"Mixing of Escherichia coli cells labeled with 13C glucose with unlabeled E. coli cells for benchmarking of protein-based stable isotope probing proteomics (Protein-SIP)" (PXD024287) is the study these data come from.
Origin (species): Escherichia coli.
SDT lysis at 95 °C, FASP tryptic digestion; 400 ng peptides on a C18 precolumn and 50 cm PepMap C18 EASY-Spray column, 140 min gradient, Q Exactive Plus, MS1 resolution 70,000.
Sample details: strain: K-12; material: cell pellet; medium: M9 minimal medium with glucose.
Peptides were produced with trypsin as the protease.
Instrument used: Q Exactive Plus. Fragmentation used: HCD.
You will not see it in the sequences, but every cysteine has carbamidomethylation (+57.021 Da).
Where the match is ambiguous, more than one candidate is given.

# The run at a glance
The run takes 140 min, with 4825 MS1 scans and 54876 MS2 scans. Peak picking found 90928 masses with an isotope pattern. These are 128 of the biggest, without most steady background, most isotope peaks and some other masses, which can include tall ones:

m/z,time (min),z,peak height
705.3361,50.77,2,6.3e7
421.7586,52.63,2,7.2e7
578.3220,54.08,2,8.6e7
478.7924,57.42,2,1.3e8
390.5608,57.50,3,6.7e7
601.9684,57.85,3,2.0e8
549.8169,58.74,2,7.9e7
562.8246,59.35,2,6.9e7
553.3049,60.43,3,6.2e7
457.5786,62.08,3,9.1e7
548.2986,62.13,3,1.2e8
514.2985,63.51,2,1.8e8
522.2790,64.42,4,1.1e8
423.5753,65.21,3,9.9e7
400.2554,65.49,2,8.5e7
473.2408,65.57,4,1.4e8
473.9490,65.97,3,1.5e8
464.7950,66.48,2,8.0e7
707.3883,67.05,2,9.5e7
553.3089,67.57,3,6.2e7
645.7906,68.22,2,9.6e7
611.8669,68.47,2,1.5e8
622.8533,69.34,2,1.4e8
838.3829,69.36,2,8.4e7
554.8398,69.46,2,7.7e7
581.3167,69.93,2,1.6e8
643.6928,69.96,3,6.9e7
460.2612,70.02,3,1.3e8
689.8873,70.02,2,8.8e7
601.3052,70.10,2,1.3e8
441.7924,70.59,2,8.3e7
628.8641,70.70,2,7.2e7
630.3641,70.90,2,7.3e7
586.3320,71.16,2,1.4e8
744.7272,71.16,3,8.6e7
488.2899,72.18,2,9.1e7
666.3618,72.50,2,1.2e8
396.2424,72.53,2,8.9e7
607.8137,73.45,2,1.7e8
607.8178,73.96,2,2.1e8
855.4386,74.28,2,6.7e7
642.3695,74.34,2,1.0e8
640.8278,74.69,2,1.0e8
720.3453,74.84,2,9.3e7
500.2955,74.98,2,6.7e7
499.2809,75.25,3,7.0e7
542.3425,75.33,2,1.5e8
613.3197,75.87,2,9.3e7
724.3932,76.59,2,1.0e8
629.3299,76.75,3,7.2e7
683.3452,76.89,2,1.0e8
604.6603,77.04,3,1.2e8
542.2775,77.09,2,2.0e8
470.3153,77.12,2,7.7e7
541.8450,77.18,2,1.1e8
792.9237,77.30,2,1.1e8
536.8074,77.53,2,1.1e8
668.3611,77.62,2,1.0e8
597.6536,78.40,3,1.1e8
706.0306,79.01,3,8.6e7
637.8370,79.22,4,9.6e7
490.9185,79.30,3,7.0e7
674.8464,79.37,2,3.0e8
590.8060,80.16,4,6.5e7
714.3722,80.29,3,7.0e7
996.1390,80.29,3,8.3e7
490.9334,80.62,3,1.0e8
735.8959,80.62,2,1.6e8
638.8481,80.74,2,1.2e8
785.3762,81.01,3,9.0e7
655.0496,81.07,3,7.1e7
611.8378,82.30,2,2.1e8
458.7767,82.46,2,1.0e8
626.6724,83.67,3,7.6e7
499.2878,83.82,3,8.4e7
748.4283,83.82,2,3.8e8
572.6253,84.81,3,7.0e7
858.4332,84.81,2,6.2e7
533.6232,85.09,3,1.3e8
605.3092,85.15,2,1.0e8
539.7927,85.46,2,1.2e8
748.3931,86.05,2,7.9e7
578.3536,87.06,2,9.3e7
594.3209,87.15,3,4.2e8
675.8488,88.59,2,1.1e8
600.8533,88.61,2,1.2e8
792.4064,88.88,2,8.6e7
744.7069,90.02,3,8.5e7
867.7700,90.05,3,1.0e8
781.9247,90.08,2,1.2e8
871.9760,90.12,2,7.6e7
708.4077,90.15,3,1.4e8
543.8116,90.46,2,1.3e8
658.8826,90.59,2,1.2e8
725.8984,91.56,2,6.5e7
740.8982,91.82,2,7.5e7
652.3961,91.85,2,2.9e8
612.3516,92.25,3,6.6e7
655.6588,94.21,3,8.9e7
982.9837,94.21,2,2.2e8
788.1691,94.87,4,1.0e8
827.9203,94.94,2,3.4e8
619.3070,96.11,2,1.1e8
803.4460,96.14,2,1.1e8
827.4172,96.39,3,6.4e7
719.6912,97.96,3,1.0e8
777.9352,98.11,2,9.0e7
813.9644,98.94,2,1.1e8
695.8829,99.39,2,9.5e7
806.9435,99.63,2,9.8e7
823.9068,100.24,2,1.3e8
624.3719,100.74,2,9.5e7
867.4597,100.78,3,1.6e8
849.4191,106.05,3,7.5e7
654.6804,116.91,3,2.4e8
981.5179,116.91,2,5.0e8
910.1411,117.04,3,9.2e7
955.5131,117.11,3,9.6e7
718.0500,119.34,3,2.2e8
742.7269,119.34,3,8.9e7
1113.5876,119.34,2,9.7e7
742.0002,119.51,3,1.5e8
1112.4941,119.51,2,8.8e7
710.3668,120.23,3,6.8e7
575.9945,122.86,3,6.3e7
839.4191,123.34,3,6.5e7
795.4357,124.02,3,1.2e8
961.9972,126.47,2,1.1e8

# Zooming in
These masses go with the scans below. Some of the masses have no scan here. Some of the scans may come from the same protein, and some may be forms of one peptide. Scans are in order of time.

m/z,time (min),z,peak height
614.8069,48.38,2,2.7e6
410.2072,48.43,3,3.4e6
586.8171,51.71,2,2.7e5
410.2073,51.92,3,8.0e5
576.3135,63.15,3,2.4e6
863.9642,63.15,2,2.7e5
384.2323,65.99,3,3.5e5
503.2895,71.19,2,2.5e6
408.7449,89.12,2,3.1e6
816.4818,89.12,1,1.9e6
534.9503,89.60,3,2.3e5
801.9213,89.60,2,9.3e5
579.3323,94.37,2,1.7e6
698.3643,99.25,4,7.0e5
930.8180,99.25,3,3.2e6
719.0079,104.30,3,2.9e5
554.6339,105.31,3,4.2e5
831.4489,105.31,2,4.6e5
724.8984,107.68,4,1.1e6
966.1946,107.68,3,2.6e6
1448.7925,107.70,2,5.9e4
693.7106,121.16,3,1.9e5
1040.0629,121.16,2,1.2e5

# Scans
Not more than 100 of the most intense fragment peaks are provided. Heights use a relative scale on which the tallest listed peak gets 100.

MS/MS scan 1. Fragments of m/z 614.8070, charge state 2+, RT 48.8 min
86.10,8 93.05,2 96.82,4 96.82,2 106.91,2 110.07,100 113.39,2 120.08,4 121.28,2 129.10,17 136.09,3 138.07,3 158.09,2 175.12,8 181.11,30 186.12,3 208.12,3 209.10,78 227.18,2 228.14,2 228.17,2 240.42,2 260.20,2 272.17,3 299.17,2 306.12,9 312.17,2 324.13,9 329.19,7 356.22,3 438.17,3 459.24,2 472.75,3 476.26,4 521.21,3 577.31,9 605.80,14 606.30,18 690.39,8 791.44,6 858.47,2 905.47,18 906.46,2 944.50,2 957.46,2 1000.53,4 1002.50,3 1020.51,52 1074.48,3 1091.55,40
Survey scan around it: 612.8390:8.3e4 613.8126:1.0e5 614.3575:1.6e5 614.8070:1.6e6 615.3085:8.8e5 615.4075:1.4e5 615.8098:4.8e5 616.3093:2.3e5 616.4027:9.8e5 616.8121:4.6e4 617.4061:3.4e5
Fragment ions: y1 +R = 175.12; y2 +P = 272.17; y3 +G = 329.19; y4 +F = 476.26; y5 +T = 577.31; y6 +L = 690.39; y7 +T = 791.44; y8 +N = 905.47; y9 +D = 1020.51; y10 +A = 1091.55; b2 +HA = 209.10; b3 +D = 324.13; b4 +N = 438.17; b9 = 957.46; y1-NH3 = 158.09; y3-NH3 = 312.17; y4-NH3 = 459.24; y9-H2O = 1002.50; b3-H2O = 306.12; b5-H2O = 521.21; a2 = 181.11; parent-H2O 2+ = 605.80; parent-NH3 2+ = 606.30; Imm-L/I = 86.10; Imm-H = 110.07; Imm-F = 120.08
Possible peptides:
  HADNTLTFGPR - 99%
Source protein: Large ribosomal subunit protein uL6 (rplF, P0AG57)

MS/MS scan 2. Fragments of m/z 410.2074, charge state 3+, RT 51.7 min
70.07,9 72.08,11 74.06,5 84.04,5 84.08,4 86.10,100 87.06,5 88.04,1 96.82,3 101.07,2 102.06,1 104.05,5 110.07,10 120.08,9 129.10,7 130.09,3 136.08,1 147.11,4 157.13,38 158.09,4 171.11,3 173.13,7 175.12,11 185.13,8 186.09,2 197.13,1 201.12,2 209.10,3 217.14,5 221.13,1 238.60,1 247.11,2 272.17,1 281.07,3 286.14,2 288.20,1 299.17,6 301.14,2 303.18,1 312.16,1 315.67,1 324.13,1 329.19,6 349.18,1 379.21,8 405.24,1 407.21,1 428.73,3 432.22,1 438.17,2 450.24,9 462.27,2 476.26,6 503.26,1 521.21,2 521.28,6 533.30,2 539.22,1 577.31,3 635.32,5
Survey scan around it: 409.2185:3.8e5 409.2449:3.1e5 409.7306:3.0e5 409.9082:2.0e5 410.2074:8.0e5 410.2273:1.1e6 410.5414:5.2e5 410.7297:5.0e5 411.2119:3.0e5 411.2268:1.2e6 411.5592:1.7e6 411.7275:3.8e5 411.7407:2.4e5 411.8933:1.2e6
Same neutral mass as scan 1, at another charge, but 3 min later. Shared peaks include scan 1's b2, b3, b4, y1, y2, y3, y4 and y5.
Fragment ions: y1 +R = 175.12; y2 +P = 272.17; y3 +G = 329.19; y4 +F = 476.26; y5 +T = 577.31; b2 +HA = 209.10; b3 +D = 324.13; b4 +N = 438.17; b5 +T = 539.22; y1-NH3 = 158.09; y3-NH3 = 312.16; b5-H2O = 521.21; Imm-P = 70.07; Imm-T = 74.06; Imm-L/I = 86.10; Imm-N = 87.06; Imm-D = 88.04; Imm-H = 110.07; Imm-F = 120.08
Possible peptides:
  HADNTLTFGPR - 99%
Source protein: Large ribosomal subunit protein uL6 (rplF, P0AG57)
Likely also present: ALNAAGFR/2 at m/z 410.23, with b2 = 185.13; b3 = 299.17; y3 = 379.21; y4 = 450.24; y5 = 521.28; y6 = 635.32

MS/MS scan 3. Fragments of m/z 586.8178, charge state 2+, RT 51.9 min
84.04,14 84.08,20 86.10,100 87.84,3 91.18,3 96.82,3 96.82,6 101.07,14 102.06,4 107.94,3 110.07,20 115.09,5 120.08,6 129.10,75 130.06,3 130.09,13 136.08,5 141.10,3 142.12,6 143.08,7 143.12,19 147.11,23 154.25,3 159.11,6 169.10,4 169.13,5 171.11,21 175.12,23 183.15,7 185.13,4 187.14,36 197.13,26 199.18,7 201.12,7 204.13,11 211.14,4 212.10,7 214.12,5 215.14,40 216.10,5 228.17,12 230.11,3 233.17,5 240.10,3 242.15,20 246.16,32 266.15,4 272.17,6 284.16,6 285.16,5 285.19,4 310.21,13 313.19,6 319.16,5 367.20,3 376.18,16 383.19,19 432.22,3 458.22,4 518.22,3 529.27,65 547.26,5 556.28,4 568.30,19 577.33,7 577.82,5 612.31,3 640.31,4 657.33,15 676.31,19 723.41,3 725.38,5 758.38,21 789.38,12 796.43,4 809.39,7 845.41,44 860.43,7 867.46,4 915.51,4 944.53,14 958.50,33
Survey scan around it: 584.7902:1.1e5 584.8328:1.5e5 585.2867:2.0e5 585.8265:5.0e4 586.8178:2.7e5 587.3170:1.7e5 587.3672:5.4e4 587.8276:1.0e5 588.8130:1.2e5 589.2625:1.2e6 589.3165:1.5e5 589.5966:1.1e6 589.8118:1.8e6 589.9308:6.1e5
Fragment ions: y1 +R = 175.12; y2 +A = 246.16; y4 +AD = 432.22; y5 +P = 529.27; y6 +Q = 657.33; y7 +T = 758.38; y8 +S = 845.41; y9 +L = 958.50; b2 +IT = 215.14; y6-NH3 = 640.31; b2-H2O = 197.13; b3-H2O = 310.21; b7-H2O = 723.41; a2 = 187.14; parent-H2O 2+ = 577.82; int. PA-CO = 141.10; int. PA = 169.10; int. LS = 201.12; int. TQ-H2O = 212.10; int. TQ = 230.11; Imm-Q-NH3 = 84.04; Imm-L/I = 86.10; Imm-Q = 101.07
Possible peptides:
  ITLSTQPADAR - 99%
Source protein: Peptidase B (pepB, P37095)

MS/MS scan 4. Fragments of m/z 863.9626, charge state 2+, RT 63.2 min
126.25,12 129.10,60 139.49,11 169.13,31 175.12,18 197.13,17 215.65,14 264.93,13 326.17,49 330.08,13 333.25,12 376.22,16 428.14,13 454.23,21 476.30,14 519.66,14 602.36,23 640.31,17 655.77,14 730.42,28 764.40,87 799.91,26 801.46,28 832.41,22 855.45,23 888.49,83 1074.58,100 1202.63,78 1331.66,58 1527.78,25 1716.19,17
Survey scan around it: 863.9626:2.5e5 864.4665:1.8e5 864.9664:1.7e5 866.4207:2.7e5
Fragment ions: y1 +R = 175.12; y6 = 602.36; y8 +GA = 730.42; y9 +A = 801.46; y10 +S = 888.49; y11 +W = 1074.58; y12 +Q = 1202.63; y13 +E = 1331.66; y15 +PV = 1527.78; y15 2+ = 764.40; y16 2+ +A = 799.91; parent-NH3 2+ = 855.45; int. PV-CO = 169.13; int. PV = 197.13; int. PVE = 326.17; int. PVEQ = 454.23; int. PVEQW = 640.31
Possible peptides:
  KAPVEQWSAGATGLGVR - 99%
Source protein: Peptidase B (pepB, P37095)

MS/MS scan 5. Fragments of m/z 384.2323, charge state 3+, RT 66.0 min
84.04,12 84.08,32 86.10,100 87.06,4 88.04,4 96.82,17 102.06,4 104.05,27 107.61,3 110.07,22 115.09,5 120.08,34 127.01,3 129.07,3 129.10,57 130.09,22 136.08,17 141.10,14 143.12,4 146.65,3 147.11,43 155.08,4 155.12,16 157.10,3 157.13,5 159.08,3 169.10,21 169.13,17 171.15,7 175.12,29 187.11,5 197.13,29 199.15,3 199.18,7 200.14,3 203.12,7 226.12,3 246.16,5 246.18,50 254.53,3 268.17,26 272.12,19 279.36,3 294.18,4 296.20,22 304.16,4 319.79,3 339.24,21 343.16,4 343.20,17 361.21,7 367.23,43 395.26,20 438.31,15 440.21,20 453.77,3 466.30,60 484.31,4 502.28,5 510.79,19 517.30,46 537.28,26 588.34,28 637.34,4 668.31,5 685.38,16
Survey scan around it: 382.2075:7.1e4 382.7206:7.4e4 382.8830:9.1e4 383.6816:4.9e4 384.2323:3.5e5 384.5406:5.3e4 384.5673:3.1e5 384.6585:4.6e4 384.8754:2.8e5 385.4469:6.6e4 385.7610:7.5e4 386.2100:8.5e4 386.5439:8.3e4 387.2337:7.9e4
Fragment ions: y1 +K = 147.11; y2 +V = 246.18; y3 +D = 361.21; y5 +GV = 517.30; y6 +A = 588.34; y7 2+ +P = 343.20; b2 +AP = 169.10; b3 +V = 268.17; b4 +V = 367.23; b5 +V = 466.30; y1-H2O = 129.10; y1-NH3 = 130.09; a2 = 141.10; a4 = 339.24; a5 = 438.31; int. PAG = 226.12; int. GVD = 272.12; int. PVV = 296.20; int. AGVD = 343.16; int. PVVV = 395.26; int. PAGVD = 440.21; Imm-K-NH3 = 84.08; Imm-D = 88.04
Possible peptides:
  APVVVPAGVDVK - 99%
Source protein: Large ribosomal subunit protein uL6 (rplF, P0AG57)

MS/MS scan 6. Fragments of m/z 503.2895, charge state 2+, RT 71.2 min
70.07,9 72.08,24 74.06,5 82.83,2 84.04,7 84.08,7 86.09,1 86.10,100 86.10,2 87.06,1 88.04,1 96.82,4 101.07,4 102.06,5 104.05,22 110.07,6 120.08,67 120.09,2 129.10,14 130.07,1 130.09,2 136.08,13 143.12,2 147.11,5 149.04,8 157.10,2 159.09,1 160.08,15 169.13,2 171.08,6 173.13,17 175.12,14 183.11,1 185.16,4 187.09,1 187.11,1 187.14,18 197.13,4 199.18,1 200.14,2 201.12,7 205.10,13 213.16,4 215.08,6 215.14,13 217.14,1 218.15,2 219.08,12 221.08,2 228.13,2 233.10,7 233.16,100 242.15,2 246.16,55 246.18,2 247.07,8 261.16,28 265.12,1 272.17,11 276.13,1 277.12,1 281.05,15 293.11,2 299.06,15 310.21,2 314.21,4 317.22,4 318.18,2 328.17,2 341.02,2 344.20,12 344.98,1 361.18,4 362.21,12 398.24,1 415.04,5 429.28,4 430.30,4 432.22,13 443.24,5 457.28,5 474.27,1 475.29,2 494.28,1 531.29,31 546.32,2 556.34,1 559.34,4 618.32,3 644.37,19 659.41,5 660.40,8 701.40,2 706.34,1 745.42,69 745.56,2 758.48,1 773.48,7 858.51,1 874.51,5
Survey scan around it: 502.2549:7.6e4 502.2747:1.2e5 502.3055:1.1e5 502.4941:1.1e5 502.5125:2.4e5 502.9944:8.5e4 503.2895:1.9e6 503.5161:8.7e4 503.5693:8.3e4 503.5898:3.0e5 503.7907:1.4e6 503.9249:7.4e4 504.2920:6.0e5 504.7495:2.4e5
Fragment ions: y1 +R = 175.12; y2 +A = 246.16; y3 +D = 361.18; y4 +A = 432.22; y5 +V = 531.29; y6 +L = 644.37; y7 +T = 745.42; y8 +I = 858.51; b2 +FI = 261.16; b3 +T = 362.21; b3-H2O = 344.20; b4-H2O = 457.28; a2 = 233.16; int. LV-CO = 185.16; int. IT-CO = 187.14; int. IT-H2O = 197.13; int. LV = 213.16; int. IT = 215.14; int. TLV = 314.21; Imm-V = 72.08; Imm-T = 74.06; Imm-L/I = 86.10; Imm-D = 88.04; Imm-F = 120.08
Possible peptides:
  FITLVADAR - 99%
Source protein: Protease 4 (sppA, P08395)

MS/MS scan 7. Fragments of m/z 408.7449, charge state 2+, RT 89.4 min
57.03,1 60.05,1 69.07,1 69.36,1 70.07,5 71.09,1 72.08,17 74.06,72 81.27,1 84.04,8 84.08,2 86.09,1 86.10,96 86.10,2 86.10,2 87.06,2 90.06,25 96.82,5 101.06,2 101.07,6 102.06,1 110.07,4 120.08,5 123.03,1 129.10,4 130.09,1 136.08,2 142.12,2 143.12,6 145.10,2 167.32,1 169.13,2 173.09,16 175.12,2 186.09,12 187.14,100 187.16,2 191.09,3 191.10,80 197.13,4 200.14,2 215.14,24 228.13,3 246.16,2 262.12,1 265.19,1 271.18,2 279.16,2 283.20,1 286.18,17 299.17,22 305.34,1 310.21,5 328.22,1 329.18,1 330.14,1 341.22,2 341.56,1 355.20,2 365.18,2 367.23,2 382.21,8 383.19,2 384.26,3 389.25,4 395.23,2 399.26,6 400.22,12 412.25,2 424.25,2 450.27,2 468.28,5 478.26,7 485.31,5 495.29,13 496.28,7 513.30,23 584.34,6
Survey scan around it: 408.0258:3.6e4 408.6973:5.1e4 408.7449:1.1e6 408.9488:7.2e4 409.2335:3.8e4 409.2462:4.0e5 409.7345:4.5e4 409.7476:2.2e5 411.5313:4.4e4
Fragment ions: y1 +A = 90.06; y2 +T = 191.10; b2 +TI = 215.14; b3 +A = 286.18; b4 +N = 400.22; b5 +L = 513.30; y2-H2O = 173.09; y4-H2O = 399.26; y6-H2O = 584.34; b2-H2O = 197.13; b4-H2O = 382.21; b4-NH3 = 383.19; b5-H2O = 495.29; b5-NH3 = 496.28; a1 = 74.06; a2 = 187.14; a5 = 485.31; int. AN = 186.09; int. NL-CO = 200.14; int. NL = 228.13; int. IAN = 299.17; int. LLT-H2O = 310.21; int. LLT = 328.22; int. NLL = 341.22; int. IANL = 412.25; Imm-L/I = 86.10; Imm-N = 87.06
Possible peptides:
  TIANLLTA - 99%
Source protein: Peptidase B (pepB, P37095)

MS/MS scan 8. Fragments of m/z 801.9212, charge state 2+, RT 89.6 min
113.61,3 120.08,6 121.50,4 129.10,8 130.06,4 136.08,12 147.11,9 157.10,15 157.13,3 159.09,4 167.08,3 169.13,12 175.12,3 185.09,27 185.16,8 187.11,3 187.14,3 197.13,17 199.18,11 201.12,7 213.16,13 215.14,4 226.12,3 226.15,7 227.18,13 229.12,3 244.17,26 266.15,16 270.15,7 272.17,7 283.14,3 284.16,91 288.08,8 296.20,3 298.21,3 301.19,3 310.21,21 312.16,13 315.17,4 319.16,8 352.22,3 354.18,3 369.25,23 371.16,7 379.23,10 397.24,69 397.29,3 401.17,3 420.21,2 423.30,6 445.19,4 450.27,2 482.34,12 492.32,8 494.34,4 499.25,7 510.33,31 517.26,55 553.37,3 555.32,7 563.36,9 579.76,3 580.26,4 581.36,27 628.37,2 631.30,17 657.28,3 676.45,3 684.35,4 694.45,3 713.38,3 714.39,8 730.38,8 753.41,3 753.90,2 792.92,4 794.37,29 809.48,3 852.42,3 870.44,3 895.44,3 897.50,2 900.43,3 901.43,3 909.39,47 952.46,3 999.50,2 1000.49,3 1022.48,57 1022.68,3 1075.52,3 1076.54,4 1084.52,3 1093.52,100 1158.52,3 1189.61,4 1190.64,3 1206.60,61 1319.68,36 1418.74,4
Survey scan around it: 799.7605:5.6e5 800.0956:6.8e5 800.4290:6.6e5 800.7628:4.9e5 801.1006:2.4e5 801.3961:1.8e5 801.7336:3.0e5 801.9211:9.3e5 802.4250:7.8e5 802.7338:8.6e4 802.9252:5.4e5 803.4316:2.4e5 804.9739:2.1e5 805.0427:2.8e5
Fragment ions: y1 +K = 147.11; y3 +GD = 319.16; y4 +T = 420.21; y5 +P = 517.26; y6 +N = 631.30; y7 +Y = 794.37; y8 +D = 909.39; y9 +L = 1022.48; y10 +A = 1093.52; y11 +L = 1206.60; y12 +L = 1319.68; b2 +SP = 185.09; b3 +V = 284.16; b4 +L = 397.24; b5 +L = 510.33; b6 +A = 581.36; b7 +L = 694.45; b8 +D = 809.48; y1-H2O = 129.10; y5-H2O = 499.25; b2-H2O = 167.08; b3-H2O = 266.15; b4-H2O = 379.23; b5-H2O = 492.32; b6-H2O = 563.36; a2 = 157.10; a4 = 369.25; a5 = 482.34; a6 = 553.37; parent-H2O 2+ = 792.92; int. PV-CO = 169.13; int. VL-CO = 185.16; int. PV = 197.13; int. LL-CO = 199.18; int. LD-CO = 201.12; int. VL = 213.16; int. LL = 227.18; int. LD = 229.12; int. LLA = 298.21; int. PVL = 310.21; int. PTGD = 371.16; int. PVLLA = 494.34; Imm-Y = 136.08
Possible peptides:
  SPVLLALDYNPTGDK - 99%
Source protein: Peptidase B (pepB, P37095)

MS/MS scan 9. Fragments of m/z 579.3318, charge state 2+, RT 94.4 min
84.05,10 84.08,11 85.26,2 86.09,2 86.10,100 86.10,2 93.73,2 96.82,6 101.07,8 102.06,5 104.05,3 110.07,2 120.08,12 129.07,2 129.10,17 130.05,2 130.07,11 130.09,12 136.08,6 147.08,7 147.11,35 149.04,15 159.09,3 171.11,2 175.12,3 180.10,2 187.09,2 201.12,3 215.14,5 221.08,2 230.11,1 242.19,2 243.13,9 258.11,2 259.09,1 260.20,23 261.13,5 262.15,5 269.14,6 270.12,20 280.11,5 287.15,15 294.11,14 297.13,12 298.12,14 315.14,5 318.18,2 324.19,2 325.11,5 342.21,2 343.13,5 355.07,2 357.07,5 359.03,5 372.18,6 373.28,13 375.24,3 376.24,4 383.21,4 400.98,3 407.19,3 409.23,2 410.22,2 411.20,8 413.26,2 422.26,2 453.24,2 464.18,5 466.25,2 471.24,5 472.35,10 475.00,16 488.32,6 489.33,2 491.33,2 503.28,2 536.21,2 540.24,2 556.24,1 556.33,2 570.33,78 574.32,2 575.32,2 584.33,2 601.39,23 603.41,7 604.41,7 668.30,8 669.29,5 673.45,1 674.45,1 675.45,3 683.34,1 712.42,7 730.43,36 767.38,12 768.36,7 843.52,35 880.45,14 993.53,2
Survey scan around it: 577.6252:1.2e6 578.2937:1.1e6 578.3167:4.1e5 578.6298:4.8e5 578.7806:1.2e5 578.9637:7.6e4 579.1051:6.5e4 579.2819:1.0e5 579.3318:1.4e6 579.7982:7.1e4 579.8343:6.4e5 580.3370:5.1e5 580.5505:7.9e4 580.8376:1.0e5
Fragment ions: y1 +K = 147.11; y2 +L = 260.20; y3 +L = 373.28; y4 +V = 472.35; y5 +E = 601.39; y6 +E = 730.43; y7 +L = 843.52; y7 2+ = 422.26; b2 +QW = 315.14; y1-H2O = 129.10; y1-NH3 = 130.09; y2-H2O = 242.19; y6-H2O = 712.42; y7-H2O 2+ = 413.26; b2-H2O = 297.13; b2-NH3 = 298.12; b3-H2O = 410.22; b3-NH3 = 411.20; b4-NH3 = 540.24; b5-H2O = 668.30; b5-NH3 = 669.29; b6-H2O = 767.38; b6-NH3 = 768.36; b7-H2O = 880.45; b8-H2O = 993.53; a1 = 101.07; a2 = 287.15; parent-H2O 2+ = 570.33; int. LE-CO = 215.14; int. LE = 243.13; int. EE = 259.09; int. LEE = 372.18; int. LEEV = 471.24; Imm-E-H2O = 84.05; Imm-K-NH3 = 84.08; Imm-L/I = 86.10; Imm-E = 102.06; Imm-W = 159.09
Possible peptides:
  QWLEEVLLK - 99%
Source protein: Trp operon repressor (trpR, P0A882)

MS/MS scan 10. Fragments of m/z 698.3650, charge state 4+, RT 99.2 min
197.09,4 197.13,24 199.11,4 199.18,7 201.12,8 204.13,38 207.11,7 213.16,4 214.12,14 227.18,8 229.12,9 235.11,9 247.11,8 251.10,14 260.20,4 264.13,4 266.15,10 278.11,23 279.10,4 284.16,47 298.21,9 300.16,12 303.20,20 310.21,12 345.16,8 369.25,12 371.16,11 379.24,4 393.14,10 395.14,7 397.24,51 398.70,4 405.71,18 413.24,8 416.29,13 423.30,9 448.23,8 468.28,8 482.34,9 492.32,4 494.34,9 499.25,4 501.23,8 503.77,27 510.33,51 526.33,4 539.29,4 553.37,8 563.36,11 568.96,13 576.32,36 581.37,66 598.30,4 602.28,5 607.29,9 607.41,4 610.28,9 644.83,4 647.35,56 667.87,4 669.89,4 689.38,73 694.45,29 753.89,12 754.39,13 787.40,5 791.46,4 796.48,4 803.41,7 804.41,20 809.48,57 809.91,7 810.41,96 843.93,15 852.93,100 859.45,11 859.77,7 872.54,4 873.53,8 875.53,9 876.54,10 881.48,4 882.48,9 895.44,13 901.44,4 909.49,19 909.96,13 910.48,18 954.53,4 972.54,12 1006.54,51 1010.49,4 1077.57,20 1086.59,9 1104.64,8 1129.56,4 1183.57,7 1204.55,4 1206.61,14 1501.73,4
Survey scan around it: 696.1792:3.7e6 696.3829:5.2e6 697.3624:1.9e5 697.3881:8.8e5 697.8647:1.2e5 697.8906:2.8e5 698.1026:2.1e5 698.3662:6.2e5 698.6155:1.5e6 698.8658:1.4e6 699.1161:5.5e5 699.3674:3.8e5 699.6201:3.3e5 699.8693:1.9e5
Against scan 8, the neutral mass is about 1187.60 Da heavier. The peaks in common include that scan's b3, b4, b5, b6, b7 and b8.
Fragment ions: y2 +GK = 204.13; y3 +V = 303.20; y4 +L = 416.29; y5 +C = 576.32; y6 +A = 647.35; y7 +Y = 810.41; y7 2+ = 405.71; y8 +V = 909.49; y9 +P = 1006.54; y9 2+ = 503.77; y10 +A = 1077.57; y10 2+ = 539.29; y11 +E = 1206.61; y12 2+ +K = 667.87; y14 2+ +GD = 753.89; y15 2+ +T = 804.41; y16 2+ +P = 852.93; y16 3+ = 568.96; y17 2+ +N = 909.96; b3 +SPV = 284.16; b4 +L = 397.24; b5 +L = 510.33; b6 +A = 581.37; b7 +L = 694.45; b8 +D = 809.48; b9 +Y = 972.54; b10 +N = 1086.59; y16-H2O 2+ = 843.93; y17-NH3 2+ = 901.44; b3-H2O = 266.15; b4-H2O = 379.24; b5-H2O = 492.32; b6-H2O = 563.36; b8-H2O = 791.46; b9-H2O = 954.53; a4 = 369.25; a5 = 482.34; a6 = 553.37; int. PV = 197.13; int. PT = 199.11; int. LL-CO = 199.18; int. LD-CO = 201.12; int. YA-CO = 207.11; int. VL = 213.16; int. LL = 227.18; int. LD = 229.12; int. YA = 235.11; int. DY-CO = 251.10; int. YN = 278.11; int. DY = 279.10; int. LLA = 298.21; int. ALD = 300.16; int. PVL = 310.21; int. ACL = 345.16; int. PTGD = 371.16; int. DYN = 393.14; int. YAC = 395.14; int. LALD = 413.24; int. PVLL = 423.30; int. PVLLA = 494.34; int. PTGDK = 499.25; int. PVLLAL = 607.41; y14 2+ iso1 = 754.39
Possible peptides:
  SPVLLALDYNPTGDKEAPVYACLVGK - 99%
Source protein: Peptidase B (pepB, P37095)

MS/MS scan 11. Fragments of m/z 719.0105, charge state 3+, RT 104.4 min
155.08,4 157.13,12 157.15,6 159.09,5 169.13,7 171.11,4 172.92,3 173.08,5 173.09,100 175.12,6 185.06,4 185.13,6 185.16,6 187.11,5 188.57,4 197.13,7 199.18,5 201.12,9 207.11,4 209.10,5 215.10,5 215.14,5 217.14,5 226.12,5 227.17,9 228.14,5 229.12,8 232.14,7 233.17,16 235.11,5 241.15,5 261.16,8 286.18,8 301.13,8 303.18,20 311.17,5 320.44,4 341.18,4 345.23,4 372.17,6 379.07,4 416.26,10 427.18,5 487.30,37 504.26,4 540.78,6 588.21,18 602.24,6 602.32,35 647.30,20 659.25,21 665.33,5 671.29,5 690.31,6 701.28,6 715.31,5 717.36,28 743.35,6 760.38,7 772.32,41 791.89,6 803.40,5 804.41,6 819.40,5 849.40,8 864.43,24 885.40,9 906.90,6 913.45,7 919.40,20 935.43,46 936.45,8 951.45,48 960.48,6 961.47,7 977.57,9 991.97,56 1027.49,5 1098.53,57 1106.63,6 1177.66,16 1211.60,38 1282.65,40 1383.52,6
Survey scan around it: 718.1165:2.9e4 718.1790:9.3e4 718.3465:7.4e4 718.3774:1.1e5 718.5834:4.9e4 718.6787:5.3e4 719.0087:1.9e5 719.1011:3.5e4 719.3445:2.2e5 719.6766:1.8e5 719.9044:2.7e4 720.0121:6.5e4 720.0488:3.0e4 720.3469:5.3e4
Fragment ions: y1 +R = 175.12; y2 +G = 232.14; y3 +A = 303.18; y4 +L = 416.26; y5 +A = 487.30; y6 +D = 602.32; y7 +D = 717.36; y8 +F = 864.43; y9 +S = 951.45; y10 +F = 1098.53; y11 +L = 1211.60; y12 +A = 1282.65; y14 2+ +YH = 791.89; y15 2+ +D = 849.40; y17 2+ +GN(deam) = 935.43; y18 2+ +L = 991.97; y19 2+ +A = 1027.49; b2 +TA = 173.09; b3 +L = 286.18; b2-H2O = 155.08; int. AL-CO = 157.13; int. LG = 171.11; int. AL = 185.13; int. FS-CO = 207.11; int. HA = 209.10; int. LF-CO = 233.17; int. FS = 235.11; int. LF = 261.16; int. YH = 301.13; int. YHA = 372.17
Possible peptides:
  TALGN(deam)DYHALFSFDDALAGR - 95%
Source protein: Peptidase B (pepB, P37095)

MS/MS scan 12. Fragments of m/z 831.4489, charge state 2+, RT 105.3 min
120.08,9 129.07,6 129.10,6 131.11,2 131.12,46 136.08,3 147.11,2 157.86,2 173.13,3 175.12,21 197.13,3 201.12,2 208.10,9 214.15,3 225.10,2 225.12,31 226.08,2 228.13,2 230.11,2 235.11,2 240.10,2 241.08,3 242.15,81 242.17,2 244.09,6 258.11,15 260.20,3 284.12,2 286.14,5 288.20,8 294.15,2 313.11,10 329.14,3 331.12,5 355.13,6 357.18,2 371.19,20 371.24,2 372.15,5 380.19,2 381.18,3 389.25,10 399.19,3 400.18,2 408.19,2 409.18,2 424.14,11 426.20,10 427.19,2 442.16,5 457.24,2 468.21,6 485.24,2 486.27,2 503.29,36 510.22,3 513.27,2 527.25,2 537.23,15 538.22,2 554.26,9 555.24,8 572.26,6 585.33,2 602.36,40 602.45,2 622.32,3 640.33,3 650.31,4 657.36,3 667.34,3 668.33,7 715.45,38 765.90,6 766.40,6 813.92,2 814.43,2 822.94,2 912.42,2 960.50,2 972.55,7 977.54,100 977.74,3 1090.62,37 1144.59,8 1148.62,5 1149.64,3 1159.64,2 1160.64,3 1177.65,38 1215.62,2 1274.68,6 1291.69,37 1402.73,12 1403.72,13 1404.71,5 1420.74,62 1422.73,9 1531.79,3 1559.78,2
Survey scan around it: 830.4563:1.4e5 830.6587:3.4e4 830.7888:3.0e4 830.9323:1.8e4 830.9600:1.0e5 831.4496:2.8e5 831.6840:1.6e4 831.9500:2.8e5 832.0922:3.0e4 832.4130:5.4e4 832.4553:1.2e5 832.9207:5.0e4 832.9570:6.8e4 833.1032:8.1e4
Fragment ions: y1 +R = 175.12; y2 +I = 288.20; y3 +T = 389.25; y4 +N = 503.29; y5 +V = 602.36; y6 +I = 715.45; y8 +FD = 977.54; y9 +L = 1090.62; y10 +S = 1177.65; y11 +N = 1291.69; y12 +E = 1420.74; b2 +LQ = 242.15; b3 +E = 371.19; b4 +N = 485.24; b5 +S = 572.26; y3-H2O = 371.24; y4-NH3 = 486.27; y5-NH3 = 585.33; y10-H2O = 1159.64; y11-NH3 = 1274.68; y12-H2O = 1402.73; y12-NH3 = 1403.72; y13-H2O 2+ = 765.90; b2-NH3 = 225.12; b4-NH3 = 468.21; b5-H2O = 554.26; b5-NH3 = 555.24; b6-H2O = 667.34; a2 = 214.15; a4 = 457.24; parent-NH3 2+ = 822.94; int. SL-CO = 173.13; int. SL = 201.12; int. EN-H2O = 226.08; int. QE-CO = 230.11; int. QE-H2O = 240.10; int. EN = 244.09; int. QE = 258.11; int. ENS-H2O = 313.11; int. ENS = 331.12; int. QEN = 372.15; Imm-F = 120.08; y13-H2O 2+ iso1 = 766.40
Possible peptides:
  LQENSLFDIVNTIR - 99%
Source protein: Protease 4 (sppA, P08395)

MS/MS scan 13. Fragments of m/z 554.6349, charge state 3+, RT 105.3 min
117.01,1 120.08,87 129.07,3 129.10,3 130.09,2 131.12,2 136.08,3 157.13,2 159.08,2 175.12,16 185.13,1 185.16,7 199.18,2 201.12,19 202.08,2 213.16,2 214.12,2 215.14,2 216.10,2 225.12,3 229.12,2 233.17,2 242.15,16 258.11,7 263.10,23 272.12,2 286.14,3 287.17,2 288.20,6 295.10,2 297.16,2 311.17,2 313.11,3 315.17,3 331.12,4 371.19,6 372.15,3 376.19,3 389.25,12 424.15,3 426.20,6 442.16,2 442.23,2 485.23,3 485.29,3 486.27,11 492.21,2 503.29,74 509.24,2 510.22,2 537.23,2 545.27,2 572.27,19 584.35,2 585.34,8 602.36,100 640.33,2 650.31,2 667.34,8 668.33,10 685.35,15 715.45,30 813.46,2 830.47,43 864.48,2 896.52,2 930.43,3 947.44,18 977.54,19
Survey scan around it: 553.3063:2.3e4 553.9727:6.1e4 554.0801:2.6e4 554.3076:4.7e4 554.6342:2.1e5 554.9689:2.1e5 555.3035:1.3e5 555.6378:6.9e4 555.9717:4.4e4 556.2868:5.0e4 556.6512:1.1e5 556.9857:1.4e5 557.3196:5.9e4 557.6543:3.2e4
Same neutral mass as scan 12, in a different charge state and at about the same time. The peaks in common include scan 12's b5, y1, y2, y3, y4, y5, y6 and y8.
Fragment ions: y1 +R = 175.12; y2 +I = 288.20; y3 +T = 389.25; y4 +N = 503.29; y5 +V = 602.36; y6 +I = 715.45; y7 +D = 830.47; y8 +F = 977.54; b2 +LQ = 242.15; b3 +E = 371.19; b5 +NS = 572.27; b6 +L = 685.35; b8 +FD = 947.44; y4-NH3 = 486.27; y5-H2O = 584.35; y5-NH3 = 585.34; b2-NH3 = 225.12; b6-H2O = 667.34; b6-NH3 = 668.33; b8-NH3 = 930.43; int. IV-CO = 185.16; int. SL = 201.12; int. NS = 202.08; int. IV = 213.16; int. VN = 214.12; int. TI = 215.14; int. NT = 216.10; int. DI = 229.12; int. QE = 258.11; int. FD = 263.10; int. NSL-H2O = 297.16; int. ENS-H2O = 313.11; int. NSL = 315.17; int. ENS = 331.12; int. QEN = 372.15; int. LFD = 376.19; int. DIVN = 442.23; Imm-F = 120.08
Possible peptides:
  LQENSLFDIVNTIR - 99%
Source protein: Protease 4 (sppA, P08395)

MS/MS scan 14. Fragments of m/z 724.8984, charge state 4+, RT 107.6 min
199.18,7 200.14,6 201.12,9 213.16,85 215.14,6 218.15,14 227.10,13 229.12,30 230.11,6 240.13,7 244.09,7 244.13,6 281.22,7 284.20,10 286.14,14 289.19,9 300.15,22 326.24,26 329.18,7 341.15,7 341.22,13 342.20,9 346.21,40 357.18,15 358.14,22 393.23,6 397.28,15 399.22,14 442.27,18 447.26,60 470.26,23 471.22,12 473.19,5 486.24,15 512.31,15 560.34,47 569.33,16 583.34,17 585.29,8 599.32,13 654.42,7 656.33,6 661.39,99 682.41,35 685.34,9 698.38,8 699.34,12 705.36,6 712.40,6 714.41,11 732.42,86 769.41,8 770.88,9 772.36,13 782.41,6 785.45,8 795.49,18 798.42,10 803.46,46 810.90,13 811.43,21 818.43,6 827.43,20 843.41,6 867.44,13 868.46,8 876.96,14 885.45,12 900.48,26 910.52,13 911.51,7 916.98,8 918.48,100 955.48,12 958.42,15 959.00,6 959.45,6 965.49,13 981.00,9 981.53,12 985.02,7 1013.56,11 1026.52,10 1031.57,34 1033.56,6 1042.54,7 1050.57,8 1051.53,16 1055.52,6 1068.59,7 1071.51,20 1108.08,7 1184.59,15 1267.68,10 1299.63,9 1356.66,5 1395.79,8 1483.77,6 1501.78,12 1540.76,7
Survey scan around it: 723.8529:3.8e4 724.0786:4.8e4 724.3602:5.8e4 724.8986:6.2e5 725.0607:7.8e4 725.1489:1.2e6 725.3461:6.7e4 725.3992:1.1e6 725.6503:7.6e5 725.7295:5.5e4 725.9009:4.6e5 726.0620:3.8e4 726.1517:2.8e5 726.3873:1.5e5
Fragment ions: y2 +AK = 218.15; y3 +A = 289.19; y4 +G = 346.21; y5 +T = 447.26; y6 +L = 560.34; y7 +T = 661.39; y8 +A = 732.42; y9 +A = 803.46; y10 +D = 918.48; y11 +I = 1031.57; y15 = 1501.78; y21 2+ = 1051.53; y22 2+ +I = 1108.08; b2 +LV = 213.16; b3 +L = 326.24; b4 +A = 397.28; b5 +D = 512.31; b6 +G = 569.33; b7 +L = 682.41; b8 +I = 795.49; b9 +D = 910.52; b11 +AS = 1068.59; b13 +AQ = 1267.68; b14 +K = 1395.79; b16 2+ +PE = 811.43; b17 2+ +M = 876.96; y2-H2O = 200.14; y2-NH3 = 201.12; y4-NH3 = 329.18; y8-H2O = 714.41; y9-H2O = 785.45; y9-H2O 2+ = 393.23; y10-H2O = 900.48; y11-H2O = 1013.56; y15-H2O = 1483.77; y20-H2O 2+ = 985.02; y21-H2O 2+ = 1042.54; b11-H2O = 1050.57; b19-NH3 2+ = 981.53; a7 = 654.42; int. TL = 215.14; int. PE = 227.10; int. ID = 229.12; int. ASA = 230.11; int. ADG = 244.09; int. AAT = 244.13; int. VLA = 284.20; int. DGL = 286.14; int. LAD = 300.15; int. LID = 342.20; int. LADG = 357.18; int. PEM = 358.14; int. VLAD = 399.22; int. KPEM = 486.24; int. PEMIID = 699.34
Possible peptides:
  LVLADGLIDASAQKPEMIIDAATLTGAAK - 99%
Source protein: Peptidase B (pepB, P37095)

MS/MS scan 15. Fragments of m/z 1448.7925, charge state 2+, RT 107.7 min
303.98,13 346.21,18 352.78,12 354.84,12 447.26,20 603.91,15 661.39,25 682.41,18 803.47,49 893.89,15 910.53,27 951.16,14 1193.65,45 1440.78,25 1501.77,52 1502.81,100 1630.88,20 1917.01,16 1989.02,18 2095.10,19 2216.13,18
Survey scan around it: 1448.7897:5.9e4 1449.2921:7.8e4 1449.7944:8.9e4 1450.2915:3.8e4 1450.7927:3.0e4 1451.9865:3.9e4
Same neutral mass as scan 14, at another charge and at about the same time. Recurring here: scan 14's b7, b9, y4, y5, y7 and y9.
Fragment ions: y4 = 346.21; y5 +T = 447.26; y7 +TL = 661.39; y9 +AA = 803.47; b7 = 682.41; b9 +ID = 910.53
Possible peptides:
  LVLADGLIDASAQKPEMIIDAATLTGAAK - 90%
Source protein: Peptidase B (pepB, P37095)

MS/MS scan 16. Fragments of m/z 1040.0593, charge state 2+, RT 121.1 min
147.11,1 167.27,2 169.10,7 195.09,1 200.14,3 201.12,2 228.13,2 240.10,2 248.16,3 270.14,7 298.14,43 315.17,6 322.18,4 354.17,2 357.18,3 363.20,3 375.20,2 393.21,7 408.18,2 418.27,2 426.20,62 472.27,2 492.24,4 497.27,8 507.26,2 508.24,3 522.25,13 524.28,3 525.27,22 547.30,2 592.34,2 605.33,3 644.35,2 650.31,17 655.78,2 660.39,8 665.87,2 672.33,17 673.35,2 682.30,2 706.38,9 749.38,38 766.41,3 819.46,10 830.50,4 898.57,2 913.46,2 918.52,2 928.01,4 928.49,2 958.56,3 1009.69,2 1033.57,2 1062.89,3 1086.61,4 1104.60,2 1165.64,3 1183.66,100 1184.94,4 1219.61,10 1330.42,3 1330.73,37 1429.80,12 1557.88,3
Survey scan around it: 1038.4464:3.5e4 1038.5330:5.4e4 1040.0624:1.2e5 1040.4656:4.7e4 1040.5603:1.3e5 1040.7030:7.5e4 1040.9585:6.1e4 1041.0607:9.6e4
Fragment ions: y1 +K = 147.11; y2 +T = 248.16; y4 +GL = 418.27; y5 +E = 547.30; y6 +L = 660.39; y8 +GL = 830.50; y9 +Q = 958.56; y11 +GA = 1086.61; y12 +P = 1183.66; y12 2+ = 592.34; y13 +F = 1330.73; y13 2+ = 665.87; y14 +V = 1429.80; y15 +Q = 1557.88; y18 2+ +PAE = 928.01; b3 +(pyro)-QIP = 322.18; b4 +A = 393.21; b5 +E = 522.25; b6 +Q = 650.31; b7 +V = 749.38; y12-H2O = 1165.64; b4-H2O = 375.20; int. PA = 169.10; int. QV-CO = 200.14; int. QV = 228.13; int. PAE = 298.14; int. PGAQ = 354.17; int. PAEQ = 426.20; int. PGAQGL = 524.28; int. PAEQV = 525.27; int. PAEQVF = 672.33
Possible peptides:
  (pyro)-QIPAEQVFPGAQGLLEGLTK - 99%
Source protein: Protease 4 (sppA, P08395)

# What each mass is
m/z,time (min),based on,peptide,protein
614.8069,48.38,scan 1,HADNTLTFGPR,rplF
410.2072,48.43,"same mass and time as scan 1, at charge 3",HADNTLTFGPR,rplF
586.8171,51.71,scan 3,ITLSTQPADAR,pepB
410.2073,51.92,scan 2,HADNTLTFGPR,rplF
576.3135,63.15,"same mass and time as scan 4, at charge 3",KAPVEQWSAGATGLGVR,pepB
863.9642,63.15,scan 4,KAPVEQWSAGATGLGVR,pepB
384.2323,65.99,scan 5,APVVVPAGVDVK,rplF
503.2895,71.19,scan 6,FITLVADAR,sppA
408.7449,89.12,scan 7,TIANLLTA,pepB
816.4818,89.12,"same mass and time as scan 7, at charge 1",TIANLLTA,pepB
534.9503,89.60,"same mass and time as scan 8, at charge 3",SPVLLALDYNPTGDK,pepB
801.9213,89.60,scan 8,SPVLLALDYNPTGDK,pepB
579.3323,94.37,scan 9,QWLEEVLLK,trpR
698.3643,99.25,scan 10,SPVLLALDYNPTGDKEAPVYACLVGK,pepB
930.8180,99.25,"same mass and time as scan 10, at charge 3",SPVLLALDYNPTGDKEAPVYACLVGK,pepB
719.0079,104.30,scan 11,TALGN(deam)DYHALFSFDDALAGR,pepB
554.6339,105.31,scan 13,LQENSLFDIVNTIR,sppA
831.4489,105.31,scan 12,LQENSLFDIVNTIR,sppA
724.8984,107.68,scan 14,LVLADGLIDASAQKPEMIIDAATLTGAAK,pepB
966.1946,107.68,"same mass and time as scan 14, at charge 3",LVLADGLIDASAQKPEMIIDAATLTGAAK,pepB
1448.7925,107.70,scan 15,LVLADGLIDASAQKPEMIIDAATLTGAAK,pepB
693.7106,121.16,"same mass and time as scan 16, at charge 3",(pyro)-QIPAEQVFPGAQGLLEGLTK,sppA
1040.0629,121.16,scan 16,(pyro)-QIPAEQVFPGAQGLLEGLTK,sppA

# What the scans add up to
- Scans 1, 2 and 5: 2 peptides of Large ribosomal subunit protein uL6 (rplF, P0AG57). These scans cover residues 7-18 and 45-55 of its 177 residues.
- Scans 3, 4, 7, 8, 10, 11, 14 and 15: 7 peptides of Peptidase B (pepB, P37095). These scans cover residues 7-17, 170-195, 282-330 and 403-427 of its 427 residues.
- Scans 6, 12, 13 and 16: 3 peptides of Protease 4 (sppA, P08395). These scans cover residues 92-105, 248-267 and 488-496 of its 618 residues.